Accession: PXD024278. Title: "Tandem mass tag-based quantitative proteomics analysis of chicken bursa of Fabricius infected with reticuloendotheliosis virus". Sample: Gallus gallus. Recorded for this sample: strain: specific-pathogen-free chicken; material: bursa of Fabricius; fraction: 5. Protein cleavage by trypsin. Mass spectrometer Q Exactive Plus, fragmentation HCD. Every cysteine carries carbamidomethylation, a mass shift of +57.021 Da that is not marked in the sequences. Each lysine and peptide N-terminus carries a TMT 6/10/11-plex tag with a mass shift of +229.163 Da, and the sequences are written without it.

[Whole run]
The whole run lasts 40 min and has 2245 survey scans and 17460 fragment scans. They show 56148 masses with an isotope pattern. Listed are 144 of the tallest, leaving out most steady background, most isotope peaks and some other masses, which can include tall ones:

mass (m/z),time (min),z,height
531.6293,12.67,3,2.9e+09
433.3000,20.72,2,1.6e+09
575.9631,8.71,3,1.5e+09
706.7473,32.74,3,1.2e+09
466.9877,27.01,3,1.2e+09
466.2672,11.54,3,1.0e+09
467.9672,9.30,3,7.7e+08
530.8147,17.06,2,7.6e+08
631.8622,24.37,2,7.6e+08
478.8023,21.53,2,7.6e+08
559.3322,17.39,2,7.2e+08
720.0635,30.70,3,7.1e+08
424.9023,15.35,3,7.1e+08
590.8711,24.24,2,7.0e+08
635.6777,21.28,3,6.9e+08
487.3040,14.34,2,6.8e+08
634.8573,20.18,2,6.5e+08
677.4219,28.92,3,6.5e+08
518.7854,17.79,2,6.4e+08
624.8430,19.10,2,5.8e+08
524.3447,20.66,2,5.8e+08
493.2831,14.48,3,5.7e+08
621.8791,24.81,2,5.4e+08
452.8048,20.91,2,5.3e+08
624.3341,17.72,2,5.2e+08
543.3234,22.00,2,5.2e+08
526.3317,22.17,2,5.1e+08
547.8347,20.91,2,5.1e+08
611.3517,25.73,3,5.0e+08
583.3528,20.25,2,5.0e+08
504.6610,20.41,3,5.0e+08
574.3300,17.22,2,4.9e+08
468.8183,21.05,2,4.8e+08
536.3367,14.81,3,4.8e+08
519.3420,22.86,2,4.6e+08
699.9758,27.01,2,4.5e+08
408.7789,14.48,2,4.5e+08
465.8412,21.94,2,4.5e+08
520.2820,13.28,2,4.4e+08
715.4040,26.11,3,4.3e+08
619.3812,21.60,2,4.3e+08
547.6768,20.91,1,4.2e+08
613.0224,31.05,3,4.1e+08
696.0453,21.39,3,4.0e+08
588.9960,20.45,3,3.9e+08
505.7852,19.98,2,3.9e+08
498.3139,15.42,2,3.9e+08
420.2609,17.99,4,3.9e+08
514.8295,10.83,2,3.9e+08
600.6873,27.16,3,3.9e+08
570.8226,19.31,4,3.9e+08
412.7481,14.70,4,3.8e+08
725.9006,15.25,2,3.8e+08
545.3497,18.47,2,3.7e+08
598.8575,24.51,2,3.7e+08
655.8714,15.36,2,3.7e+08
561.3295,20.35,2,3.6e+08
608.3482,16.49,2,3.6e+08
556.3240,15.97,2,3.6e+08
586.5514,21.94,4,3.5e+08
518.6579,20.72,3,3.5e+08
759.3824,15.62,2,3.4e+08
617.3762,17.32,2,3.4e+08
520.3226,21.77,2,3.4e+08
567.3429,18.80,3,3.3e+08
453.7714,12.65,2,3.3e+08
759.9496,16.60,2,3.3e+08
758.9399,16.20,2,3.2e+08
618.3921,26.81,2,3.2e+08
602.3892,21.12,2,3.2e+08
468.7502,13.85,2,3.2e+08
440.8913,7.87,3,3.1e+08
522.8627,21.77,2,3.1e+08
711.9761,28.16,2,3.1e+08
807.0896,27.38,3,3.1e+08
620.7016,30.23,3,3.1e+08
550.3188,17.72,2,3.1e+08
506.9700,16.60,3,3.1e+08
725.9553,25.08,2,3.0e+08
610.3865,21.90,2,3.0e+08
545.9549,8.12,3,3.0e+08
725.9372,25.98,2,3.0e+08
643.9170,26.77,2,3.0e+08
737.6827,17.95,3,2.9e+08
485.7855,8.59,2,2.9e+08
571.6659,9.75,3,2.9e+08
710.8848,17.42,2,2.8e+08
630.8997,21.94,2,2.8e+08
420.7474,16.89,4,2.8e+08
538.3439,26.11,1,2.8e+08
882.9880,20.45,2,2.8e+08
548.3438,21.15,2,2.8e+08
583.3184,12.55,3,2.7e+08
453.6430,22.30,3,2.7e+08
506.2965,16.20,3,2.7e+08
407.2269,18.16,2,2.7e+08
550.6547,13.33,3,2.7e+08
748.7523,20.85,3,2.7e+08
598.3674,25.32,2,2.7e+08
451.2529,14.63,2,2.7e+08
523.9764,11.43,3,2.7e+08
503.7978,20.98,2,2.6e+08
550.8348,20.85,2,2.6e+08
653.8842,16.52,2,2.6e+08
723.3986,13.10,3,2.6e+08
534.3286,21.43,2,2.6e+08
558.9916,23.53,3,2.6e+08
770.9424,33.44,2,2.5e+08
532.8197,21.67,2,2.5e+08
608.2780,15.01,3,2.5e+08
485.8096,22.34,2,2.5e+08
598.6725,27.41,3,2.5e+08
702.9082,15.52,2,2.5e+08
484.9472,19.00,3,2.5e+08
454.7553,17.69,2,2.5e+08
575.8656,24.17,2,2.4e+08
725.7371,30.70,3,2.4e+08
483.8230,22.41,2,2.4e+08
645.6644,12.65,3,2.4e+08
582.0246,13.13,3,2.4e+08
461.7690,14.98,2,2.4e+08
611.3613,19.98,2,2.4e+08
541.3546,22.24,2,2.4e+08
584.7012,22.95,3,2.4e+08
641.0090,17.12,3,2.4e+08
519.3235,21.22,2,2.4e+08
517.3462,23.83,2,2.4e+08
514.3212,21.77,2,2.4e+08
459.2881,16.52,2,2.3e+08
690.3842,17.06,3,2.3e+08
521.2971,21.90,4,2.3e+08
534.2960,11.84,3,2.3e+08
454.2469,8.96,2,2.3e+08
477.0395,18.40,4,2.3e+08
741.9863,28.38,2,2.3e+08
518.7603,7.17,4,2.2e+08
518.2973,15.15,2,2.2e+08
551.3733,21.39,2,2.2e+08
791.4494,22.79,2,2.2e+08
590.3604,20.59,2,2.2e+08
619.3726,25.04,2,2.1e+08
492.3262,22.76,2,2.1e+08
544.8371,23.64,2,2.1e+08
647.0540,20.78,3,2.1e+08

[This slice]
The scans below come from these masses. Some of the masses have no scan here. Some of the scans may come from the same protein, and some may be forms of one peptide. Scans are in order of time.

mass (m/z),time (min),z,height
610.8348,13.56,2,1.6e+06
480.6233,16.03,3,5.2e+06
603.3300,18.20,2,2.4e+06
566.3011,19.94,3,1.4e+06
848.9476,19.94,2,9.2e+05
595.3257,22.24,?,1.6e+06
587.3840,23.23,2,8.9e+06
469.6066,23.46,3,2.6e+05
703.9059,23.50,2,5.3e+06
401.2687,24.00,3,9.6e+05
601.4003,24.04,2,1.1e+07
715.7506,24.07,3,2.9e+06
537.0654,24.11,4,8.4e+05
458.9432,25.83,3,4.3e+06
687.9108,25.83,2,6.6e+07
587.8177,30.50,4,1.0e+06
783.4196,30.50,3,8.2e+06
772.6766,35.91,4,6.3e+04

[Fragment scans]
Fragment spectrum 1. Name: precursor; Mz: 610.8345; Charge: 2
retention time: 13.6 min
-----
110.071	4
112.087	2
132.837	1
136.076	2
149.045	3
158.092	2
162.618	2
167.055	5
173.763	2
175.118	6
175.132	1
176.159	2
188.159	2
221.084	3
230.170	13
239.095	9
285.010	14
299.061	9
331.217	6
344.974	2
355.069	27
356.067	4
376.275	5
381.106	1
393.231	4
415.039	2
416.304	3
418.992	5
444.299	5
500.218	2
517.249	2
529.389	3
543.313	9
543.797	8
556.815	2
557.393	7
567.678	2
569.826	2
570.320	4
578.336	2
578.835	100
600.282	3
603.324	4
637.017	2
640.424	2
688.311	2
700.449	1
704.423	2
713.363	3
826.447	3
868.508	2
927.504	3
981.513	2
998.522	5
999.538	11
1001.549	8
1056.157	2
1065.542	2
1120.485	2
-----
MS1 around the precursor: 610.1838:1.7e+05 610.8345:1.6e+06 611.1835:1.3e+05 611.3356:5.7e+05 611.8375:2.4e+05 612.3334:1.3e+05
Peak annotations:
112.087	immonium R-17
158.092	y1-17
175.118	y1
230.170	whole tag
331.217	b1
416.304	a2
444.299	b2
500.218	y4-17
517.249	y4
529.389	a3
557.393	b3
578.835	p-64^2
600.282	y5-64
640.424	b4-64
704.423	b4
868.508	b6-64
Interpretation: TLLM[+15.9949]NNNR (probable)

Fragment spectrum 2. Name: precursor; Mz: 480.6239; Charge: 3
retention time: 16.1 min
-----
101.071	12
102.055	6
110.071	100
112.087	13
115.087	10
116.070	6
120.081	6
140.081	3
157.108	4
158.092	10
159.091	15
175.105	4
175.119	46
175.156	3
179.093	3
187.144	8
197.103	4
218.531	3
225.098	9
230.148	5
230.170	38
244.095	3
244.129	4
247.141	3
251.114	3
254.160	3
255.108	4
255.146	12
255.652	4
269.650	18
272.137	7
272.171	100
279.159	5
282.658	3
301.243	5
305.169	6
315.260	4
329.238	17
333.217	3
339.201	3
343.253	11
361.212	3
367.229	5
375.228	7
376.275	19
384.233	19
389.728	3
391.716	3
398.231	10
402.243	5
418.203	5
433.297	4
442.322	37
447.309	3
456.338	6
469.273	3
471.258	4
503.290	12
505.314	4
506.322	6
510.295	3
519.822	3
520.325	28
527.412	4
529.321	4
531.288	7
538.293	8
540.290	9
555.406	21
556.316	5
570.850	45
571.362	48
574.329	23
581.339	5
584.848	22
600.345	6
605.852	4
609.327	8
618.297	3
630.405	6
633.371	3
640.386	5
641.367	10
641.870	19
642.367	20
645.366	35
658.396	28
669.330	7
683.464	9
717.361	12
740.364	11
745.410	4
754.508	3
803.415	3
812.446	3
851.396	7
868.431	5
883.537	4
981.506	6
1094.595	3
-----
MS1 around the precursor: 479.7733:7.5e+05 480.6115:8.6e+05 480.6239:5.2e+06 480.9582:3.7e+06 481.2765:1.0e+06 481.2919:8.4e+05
Peak annotations:
101.071	immonium Q
102.055	immonium E
112.087	immonium R-17
157.108	y1-18
158.092	y1-17
175.119	y1
230.170	whole tag
254.160	y2-18
255.146	y2-17
272.171	y2
279.159	y4^2
301.243	a1
329.238	b1
442.322	b2
520.325	b7^2
527.412	a3
540.290	y4-17
555.406	b3
556.316	y9^2
584.848	b8^2
633.371	b9^2
669.330	y5-17
683.464	b4
740.364	y6-17
754.508	b5
868.431	y7-17
883.537	b6
981.506	y8-17
1094.595	y9-17
Interpretation: VLLQAEREPR (confident)

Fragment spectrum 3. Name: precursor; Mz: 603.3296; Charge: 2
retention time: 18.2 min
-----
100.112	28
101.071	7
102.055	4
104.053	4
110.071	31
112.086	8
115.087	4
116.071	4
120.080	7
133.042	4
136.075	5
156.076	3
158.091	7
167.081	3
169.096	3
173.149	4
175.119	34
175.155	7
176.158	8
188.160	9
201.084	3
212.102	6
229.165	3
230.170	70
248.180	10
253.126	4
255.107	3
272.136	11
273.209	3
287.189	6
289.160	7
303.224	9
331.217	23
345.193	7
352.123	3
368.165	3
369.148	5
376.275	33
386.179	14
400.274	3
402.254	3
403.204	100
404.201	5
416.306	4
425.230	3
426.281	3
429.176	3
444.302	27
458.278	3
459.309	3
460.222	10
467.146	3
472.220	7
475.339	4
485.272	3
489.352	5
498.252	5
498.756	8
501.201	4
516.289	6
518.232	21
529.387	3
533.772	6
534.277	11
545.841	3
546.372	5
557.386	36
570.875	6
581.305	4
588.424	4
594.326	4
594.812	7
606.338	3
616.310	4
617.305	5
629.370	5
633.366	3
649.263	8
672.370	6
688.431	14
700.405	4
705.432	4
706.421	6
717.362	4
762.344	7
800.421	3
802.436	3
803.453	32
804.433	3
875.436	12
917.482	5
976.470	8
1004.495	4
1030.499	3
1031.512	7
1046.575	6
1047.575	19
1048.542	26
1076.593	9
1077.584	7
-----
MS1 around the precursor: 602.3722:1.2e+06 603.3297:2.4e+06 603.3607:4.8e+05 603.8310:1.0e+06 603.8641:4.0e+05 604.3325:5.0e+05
Relative to scan 1, the neutral mass is about 15.01 Da lighter. Recurring here: scan 1's b1, b2, b3 and y1.
Peak annotations:
104.053	immonium M
112.086	immonium R-17
158.091	y1-17
175.119	y1
230.170	whole tag
272.136	y2-17
289.160	y2
303.224	a1
331.217	b1
386.179	y3-17
403.204	y3
416.306	a2
444.302	b2
501.201	y4-17
518.232	y4
529.387	a3
557.386	b3
594.326	p-18^2
594.812	p-17^2
649.263	y5
688.431	b4
762.344	y6
803.453	b5
875.436	y7
917.482	b6
Interpretation: TLLMN[+0.9840]NNR (confident)

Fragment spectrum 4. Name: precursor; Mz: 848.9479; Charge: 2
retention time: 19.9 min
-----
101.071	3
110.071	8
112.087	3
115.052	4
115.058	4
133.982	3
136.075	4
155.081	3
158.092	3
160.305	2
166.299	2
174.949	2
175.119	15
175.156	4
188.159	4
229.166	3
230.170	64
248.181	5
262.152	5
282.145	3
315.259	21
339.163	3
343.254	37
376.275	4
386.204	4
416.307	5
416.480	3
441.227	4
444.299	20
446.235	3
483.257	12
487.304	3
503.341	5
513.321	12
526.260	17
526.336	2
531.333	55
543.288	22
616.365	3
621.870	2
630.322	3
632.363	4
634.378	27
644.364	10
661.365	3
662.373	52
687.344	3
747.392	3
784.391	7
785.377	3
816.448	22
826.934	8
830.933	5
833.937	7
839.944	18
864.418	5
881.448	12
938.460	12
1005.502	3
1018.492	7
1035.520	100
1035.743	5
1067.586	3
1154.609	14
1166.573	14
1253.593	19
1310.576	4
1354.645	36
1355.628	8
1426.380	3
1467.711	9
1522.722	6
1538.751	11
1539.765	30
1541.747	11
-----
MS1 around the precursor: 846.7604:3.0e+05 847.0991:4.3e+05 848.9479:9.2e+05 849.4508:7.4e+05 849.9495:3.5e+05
Peak annotations:
112.087	immonium R-17
155.081	internal PG
158.092	y1-17
175.119	y1
230.170	whole tag
262.152	y2
282.145	internal SPP
315.259	a1
339.163	internal PPGS
343.254	b1
416.307	a2
441.227	y9^2
444.299	b2
446.235	y4
503.341	a3
513.321	b3-18
526.260	y5-17
531.333	b3
543.288	y5
630.322	y6
634.378	a4
644.364	b4-18
662.373	b4
687.344	y7
784.391	y8
816.448	b6
839.944	p-18^2
864.418	y9-17
881.448	y9
938.460	y10
1018.492	y11-17
1035.520	y11
1154.609	b10
1253.593	y13
1354.645	y14
Interpretation: LTSMPGPPGSPPSSR (confident)

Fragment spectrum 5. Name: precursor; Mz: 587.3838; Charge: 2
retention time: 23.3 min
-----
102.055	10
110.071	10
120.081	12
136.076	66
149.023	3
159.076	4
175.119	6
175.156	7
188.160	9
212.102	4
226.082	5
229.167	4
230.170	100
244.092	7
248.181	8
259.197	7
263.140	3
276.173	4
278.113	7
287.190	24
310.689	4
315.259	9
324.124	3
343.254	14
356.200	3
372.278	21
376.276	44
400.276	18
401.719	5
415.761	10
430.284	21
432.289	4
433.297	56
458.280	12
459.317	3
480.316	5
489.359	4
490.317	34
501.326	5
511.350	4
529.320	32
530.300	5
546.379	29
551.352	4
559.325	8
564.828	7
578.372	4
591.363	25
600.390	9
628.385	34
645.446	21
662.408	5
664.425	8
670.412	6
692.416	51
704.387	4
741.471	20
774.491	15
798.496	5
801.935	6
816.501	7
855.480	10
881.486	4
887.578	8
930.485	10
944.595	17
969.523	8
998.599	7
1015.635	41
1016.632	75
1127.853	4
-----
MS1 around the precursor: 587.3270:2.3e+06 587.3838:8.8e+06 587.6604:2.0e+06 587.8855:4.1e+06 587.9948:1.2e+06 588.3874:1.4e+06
Peak annotations:
102.055	immonium E
230.170	whole tag
259.197	a1
287.190	b1
372.278	a2
376.276	y1
400.276	b2
433.297	y2
501.326	a3
529.320	b3
546.379	y3
578.372	p-18^2
600.390	a4
628.385	b4
645.446	y4
741.471	b5
774.491	y5
798.496	b6
887.578	y6
Interpretation: GIEVLGK (possible); GLEVIGK (possible)
Looks chimeric with: ISVYYNEATGGK, 3+, precursor 587.33. Ions: b2 430.284, y3 490.317, y4 591.363, b4 692.416, b5 855.480, b6 969.523

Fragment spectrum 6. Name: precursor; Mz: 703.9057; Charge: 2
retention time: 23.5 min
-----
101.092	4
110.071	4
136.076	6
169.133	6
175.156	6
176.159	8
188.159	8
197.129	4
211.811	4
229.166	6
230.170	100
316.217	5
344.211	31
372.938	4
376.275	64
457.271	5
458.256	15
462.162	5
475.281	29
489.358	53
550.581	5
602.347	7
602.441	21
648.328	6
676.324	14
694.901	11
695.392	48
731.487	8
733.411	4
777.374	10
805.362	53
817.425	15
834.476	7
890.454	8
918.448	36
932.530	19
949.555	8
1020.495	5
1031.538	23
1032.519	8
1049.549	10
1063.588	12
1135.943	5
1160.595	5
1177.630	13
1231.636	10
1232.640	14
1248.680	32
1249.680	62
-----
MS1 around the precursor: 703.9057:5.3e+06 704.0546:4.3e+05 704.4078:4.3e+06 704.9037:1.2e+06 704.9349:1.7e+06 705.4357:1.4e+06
Peak annotations:
230.170	whole tag
316.217	a1
344.211	b1
376.275	y1
458.256	b2
462.162	internal NW[+31.9898]E
475.281	y5^2
489.358	y2
602.441	y3
648.328	a3
676.324	b3
694.901	p-18^2
695.392	p-17^2
731.487	y4
777.374	a4
805.362	b4
890.454	a5
918.448	b5
932.530	y5-17
949.555	y5
1031.538	b6
1063.588	y6
Interpretation: NNW[+31.9898]EILK (probable)

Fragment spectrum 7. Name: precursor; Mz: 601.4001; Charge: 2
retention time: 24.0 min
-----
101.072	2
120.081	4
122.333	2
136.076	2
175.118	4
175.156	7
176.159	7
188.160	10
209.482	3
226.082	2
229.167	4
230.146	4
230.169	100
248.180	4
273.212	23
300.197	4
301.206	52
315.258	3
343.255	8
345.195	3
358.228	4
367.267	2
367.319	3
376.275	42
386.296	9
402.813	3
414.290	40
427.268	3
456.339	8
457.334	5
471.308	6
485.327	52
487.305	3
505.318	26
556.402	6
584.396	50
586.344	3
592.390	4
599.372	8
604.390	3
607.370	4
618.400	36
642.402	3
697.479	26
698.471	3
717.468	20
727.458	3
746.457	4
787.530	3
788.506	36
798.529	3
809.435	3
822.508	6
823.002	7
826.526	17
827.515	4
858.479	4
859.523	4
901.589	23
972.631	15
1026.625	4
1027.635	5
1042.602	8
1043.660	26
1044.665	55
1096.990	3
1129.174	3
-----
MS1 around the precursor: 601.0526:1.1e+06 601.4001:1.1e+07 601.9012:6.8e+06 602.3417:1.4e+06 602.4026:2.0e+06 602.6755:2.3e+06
Peak annotations:
230.169	whole tag
273.212	a1
301.206	b1
376.275	y1
386.296	a2
414.290	b2
457.334	a3
485.327	b3
487.305	y2-18
505.318	y2
556.402	a4
584.396	b4
592.390	p-18^2
618.400	y3
697.479	b5
717.468	y4
788.506	y5
798.529	a6
826.526	b6
901.589	y6
Interpretation: ALAVIEK (confident)

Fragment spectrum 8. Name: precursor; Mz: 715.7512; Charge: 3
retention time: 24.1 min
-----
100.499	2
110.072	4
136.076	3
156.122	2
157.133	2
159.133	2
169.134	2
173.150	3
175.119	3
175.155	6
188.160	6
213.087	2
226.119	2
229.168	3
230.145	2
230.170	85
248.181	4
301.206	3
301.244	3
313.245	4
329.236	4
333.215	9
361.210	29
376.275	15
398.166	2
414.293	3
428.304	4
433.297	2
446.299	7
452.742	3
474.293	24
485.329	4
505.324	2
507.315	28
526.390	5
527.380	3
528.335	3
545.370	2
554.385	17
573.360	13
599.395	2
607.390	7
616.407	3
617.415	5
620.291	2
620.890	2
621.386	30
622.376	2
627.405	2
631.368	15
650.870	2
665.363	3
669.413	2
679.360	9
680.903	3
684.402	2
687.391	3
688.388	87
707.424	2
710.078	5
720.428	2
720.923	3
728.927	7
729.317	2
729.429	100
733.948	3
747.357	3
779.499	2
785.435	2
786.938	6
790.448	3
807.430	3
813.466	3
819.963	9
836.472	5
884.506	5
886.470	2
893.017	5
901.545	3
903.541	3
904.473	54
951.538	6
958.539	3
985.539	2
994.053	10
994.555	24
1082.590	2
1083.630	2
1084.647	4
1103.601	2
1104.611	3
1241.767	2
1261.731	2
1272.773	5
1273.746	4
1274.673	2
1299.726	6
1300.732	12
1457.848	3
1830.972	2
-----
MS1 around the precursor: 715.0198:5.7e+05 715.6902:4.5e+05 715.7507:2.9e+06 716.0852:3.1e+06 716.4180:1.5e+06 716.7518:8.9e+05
Peak annotations:
213.087	internal DP
226.119	internal PQ
230.170	whole tag
333.215	a1
361.210	b1
376.275	y1
398.166	internal PQGD
446.299	a2
452.742	y6^2
474.293	b2
507.315	y2
545.370	a3
554.385	internal PVK
573.360	b3
621.386	b7^2
631.368	y7^2
669.413	internal DPVK
679.360	y4
680.903	y8^2
688.388	b4
710.078	p-17^3
720.428	y9-18^2
720.923	y9-17^2
729.429	y9^2
733.948	b9^2
779.499	internal PVKPQ
785.435	b5
786.938	y10^2
819.963	b11^2
836.472	y11^2
884.506	b6
886.470	y6-18
893.017	y12^2
904.473	y6
1241.767	b7
1261.731	y7
1457.848	y9
Interpretation: MIVDPVKPQGDMK (confident)

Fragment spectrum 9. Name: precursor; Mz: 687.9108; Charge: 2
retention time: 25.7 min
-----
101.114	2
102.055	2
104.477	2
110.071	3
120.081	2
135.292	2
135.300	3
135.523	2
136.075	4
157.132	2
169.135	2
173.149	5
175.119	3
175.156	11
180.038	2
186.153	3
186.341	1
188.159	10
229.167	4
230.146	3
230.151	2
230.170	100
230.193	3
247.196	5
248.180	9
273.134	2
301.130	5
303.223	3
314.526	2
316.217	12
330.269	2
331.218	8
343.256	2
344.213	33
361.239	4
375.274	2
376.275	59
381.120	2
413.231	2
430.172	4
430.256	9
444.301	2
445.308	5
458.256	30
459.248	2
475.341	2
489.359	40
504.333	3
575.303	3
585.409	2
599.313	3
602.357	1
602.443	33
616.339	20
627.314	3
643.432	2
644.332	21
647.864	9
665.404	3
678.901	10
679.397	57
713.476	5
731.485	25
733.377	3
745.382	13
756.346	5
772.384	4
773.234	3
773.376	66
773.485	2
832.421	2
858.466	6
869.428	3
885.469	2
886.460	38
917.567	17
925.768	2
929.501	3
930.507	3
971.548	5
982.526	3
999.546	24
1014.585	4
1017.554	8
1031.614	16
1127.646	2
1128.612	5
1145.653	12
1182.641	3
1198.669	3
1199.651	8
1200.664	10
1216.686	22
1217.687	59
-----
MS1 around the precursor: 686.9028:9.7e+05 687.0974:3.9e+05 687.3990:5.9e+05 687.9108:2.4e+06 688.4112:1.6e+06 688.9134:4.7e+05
Against scan 6, this peptide measures about 31.99 Da lighter. The peaks in common include scan 6's b1, b2, y1, y2, y3 and y4. Shifted by that mass: that scan's b3 to 644.332, b4 to 773.376, b5 to 886.460, b6 to 999.546, y5 to 917.567.
Peak annotations:
102.055	immonium E
230.170	whole tag
273.134	internal NW-28
301.130	internal NW
316.217	a1
344.213	b1
376.275	y1
430.172	internal NWE
430.256	a2
458.256	b2
489.359	y2
602.443	y3
616.339	a3
644.332	b3
678.901	p-18^2
679.397	p-17^2
713.476	y4-18
731.485	y4
745.382	a4
756.346	b4-17
773.376	b4
858.466	a5
869.428	b5-17
886.460	b5
917.567	y5
971.548	a6
982.526	b6-17
999.546	b6
1014.585	y6-17
1031.614	y6
Interpretation: NNWEILK (confident)

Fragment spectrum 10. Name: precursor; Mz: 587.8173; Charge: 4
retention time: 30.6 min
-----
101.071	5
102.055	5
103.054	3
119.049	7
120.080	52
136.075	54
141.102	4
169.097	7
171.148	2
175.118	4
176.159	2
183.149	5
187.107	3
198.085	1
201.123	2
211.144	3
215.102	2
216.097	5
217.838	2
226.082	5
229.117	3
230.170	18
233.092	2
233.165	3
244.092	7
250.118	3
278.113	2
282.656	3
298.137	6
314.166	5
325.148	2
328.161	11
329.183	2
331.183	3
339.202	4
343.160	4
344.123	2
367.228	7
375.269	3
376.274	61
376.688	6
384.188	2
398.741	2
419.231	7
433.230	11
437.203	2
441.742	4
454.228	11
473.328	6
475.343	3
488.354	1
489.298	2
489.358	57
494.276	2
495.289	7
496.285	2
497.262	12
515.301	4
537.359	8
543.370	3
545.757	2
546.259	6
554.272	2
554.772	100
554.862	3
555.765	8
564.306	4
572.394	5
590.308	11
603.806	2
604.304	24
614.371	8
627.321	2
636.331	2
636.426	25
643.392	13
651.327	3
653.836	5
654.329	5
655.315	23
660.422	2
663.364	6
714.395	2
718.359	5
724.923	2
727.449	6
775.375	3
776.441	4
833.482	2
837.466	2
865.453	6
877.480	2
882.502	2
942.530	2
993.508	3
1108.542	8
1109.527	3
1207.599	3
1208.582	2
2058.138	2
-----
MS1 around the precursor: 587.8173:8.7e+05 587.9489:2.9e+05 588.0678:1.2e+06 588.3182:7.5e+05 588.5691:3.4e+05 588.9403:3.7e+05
Peak annotations:
101.071	immonium Q
102.055	immonium E
120.080	immonium F
136.075	immonium Y
183.149	internal PL-28
187.107	internal DV-28
201.123	internal VE-28
211.144	internal PL
215.102	internal DV
216.097	internal QD-28
229.117	internal VE
230.170	whole tag
244.092	internal QD
250.118	internal NY-28
278.113	internal NY
328.161	b3^2
339.202	internal PLQ
343.160	internal QDV
367.228	b1
376.274	y1
376.688	b4^2
433.230	b5^2
454.228	internal PLQD
489.358	y2
495.289	b2
497.262	b6^2
546.259	b7-17^2
554.772	b7^2
604.304	b8^2
627.321	a3
636.426	y3
653.836	b9^2
655.315	b3
718.359	b10^2
775.375	b11^2
865.453	b5
993.508	b6
1108.542	b7
1207.599	b8
Interpretation: HQCPLQDVVENYFLK (confident)

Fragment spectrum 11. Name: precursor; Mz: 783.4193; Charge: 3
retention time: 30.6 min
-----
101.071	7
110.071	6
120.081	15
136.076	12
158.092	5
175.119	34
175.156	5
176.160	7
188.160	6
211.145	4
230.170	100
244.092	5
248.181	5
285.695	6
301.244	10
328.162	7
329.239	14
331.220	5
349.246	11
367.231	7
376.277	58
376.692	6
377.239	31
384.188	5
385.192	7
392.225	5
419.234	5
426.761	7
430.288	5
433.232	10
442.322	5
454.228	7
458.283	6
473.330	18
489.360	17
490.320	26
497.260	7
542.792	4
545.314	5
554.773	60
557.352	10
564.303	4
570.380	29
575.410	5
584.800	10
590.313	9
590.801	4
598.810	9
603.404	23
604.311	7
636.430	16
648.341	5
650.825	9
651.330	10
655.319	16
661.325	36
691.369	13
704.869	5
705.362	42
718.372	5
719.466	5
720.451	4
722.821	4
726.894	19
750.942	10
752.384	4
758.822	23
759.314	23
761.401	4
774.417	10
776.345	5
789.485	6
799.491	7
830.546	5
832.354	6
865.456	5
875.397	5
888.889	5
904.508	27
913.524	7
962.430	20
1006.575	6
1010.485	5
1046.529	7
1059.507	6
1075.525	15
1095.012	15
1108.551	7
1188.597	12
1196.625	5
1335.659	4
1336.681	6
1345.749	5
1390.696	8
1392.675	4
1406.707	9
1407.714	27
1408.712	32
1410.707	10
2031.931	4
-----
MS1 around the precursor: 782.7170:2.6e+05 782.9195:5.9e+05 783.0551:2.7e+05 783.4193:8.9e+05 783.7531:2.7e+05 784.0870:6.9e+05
Same neutral mass as scan 10, at another charge and at about the same time. Recurring here: that scan's b6^2, b7, b7^2, b8^2, b10^2, y1, y2 and y3.
Peak annotations:
101.071	immonium Q
110.071	immonium H
120.081	immonium F
136.076	immonium Y
230.170	whole tag
328.162	b3^2
367.231	b1
376.277	y1
376.692	b4^2
433.232	b5^2
454.228	internal PLQD
489.360	y2
497.260	b6^2
554.773	b7^2
604.311	b8^2
636.430	y3
655.319	b3
718.372	b10^2
752.384	b4
799.491	y4
865.456	b5
913.524	y5
1108.551	b7
Interpretation: HQCPLQDVVENYFLK (confident)

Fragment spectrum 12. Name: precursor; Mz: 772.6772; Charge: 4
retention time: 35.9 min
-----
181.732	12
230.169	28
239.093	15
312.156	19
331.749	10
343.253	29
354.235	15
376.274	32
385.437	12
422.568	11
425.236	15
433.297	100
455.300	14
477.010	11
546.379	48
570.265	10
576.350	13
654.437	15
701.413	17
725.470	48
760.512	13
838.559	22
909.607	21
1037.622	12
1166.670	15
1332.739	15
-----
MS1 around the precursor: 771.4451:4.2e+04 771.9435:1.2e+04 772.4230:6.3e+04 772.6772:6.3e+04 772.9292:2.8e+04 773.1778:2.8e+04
Peak annotations:
230.169	whole tag
343.253	b1
376.274	y1
433.297	y2
546.379	y3
654.437	b4
725.470	b5
760.512	y5
838.559	b6
1332.739	y10
Interpretation: LPLTALAQNMQEGSAQLSDETLLGK via the M+1 peak (probable)

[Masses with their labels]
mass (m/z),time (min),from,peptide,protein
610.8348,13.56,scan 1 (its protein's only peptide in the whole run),TLLM[+15.9949]NNNR,U2A'/phosphoprotein 32 family A C-terminal domain-containing protein (Q5ZKP1) (rests on one peptide)
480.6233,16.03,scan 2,VLLQAEREPR,TRIM28
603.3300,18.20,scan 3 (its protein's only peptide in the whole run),TLLMN[+0.9840]NNR,U2A'/phosphoprotein 32 family A C-terminal domain-containing protein (Q5ZKP1) (rests on one peptide)
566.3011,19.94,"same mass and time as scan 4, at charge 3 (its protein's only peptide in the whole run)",LTSMPGPPGSPPSSR,V-type proton ATPase subunit a (Q9I8C8) (rests on one peptide)
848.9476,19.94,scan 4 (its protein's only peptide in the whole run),LTSMPGPPGSPPSSR,V-type proton ATPase subunit a (Q9I8C8) (rests on one peptide)
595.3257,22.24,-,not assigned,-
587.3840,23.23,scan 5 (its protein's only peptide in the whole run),GIEVLGK (I or L uncertain),KATNIP (rests on one peptide)
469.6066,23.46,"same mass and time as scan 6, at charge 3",NNW[+31.9898]EILK,CDH17
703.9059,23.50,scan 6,NNW[+31.9898]EILK,CDH17
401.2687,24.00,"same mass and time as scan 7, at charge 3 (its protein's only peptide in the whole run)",ALAVIEK,ARHGAP17 (rests on one peptide)
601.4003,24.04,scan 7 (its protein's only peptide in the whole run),ALAVIEK,ARHGAP17 (rests on one peptide)
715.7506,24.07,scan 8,MIVDPVKPQGDMK,TRIM28
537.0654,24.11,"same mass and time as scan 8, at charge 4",MIVDPVKPQGDMK,TRIM28
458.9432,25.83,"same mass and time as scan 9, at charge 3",NNWEILK,CDH17
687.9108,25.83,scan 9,NNWEILK,CDH17
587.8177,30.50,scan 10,HQCPLQDVVENYFLK,TRIM28
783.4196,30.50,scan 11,HQCPLQDVVENYFLK,TRIM28
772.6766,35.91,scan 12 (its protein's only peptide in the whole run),LPLTALAQNMQEGSAQLSDETLLGK via the M+1 peak,ARHGAP17 (rests on one peptide)

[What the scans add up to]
- Scans 2, 8, 10 and 11: 3 peptides of Tripartite motif containing 28 (TRIM28, A0A8V0XCY7). These scans cover residues 33-42, 79-93 and 335-347 of its 828 residues.
- Scans 7 and 12: 2 peptides of Rho GTPase-activating protein 17 (ARHGAP17, A0A8V0Z535). These scans cover residues 69-93 and 227-233 of its 881 residues.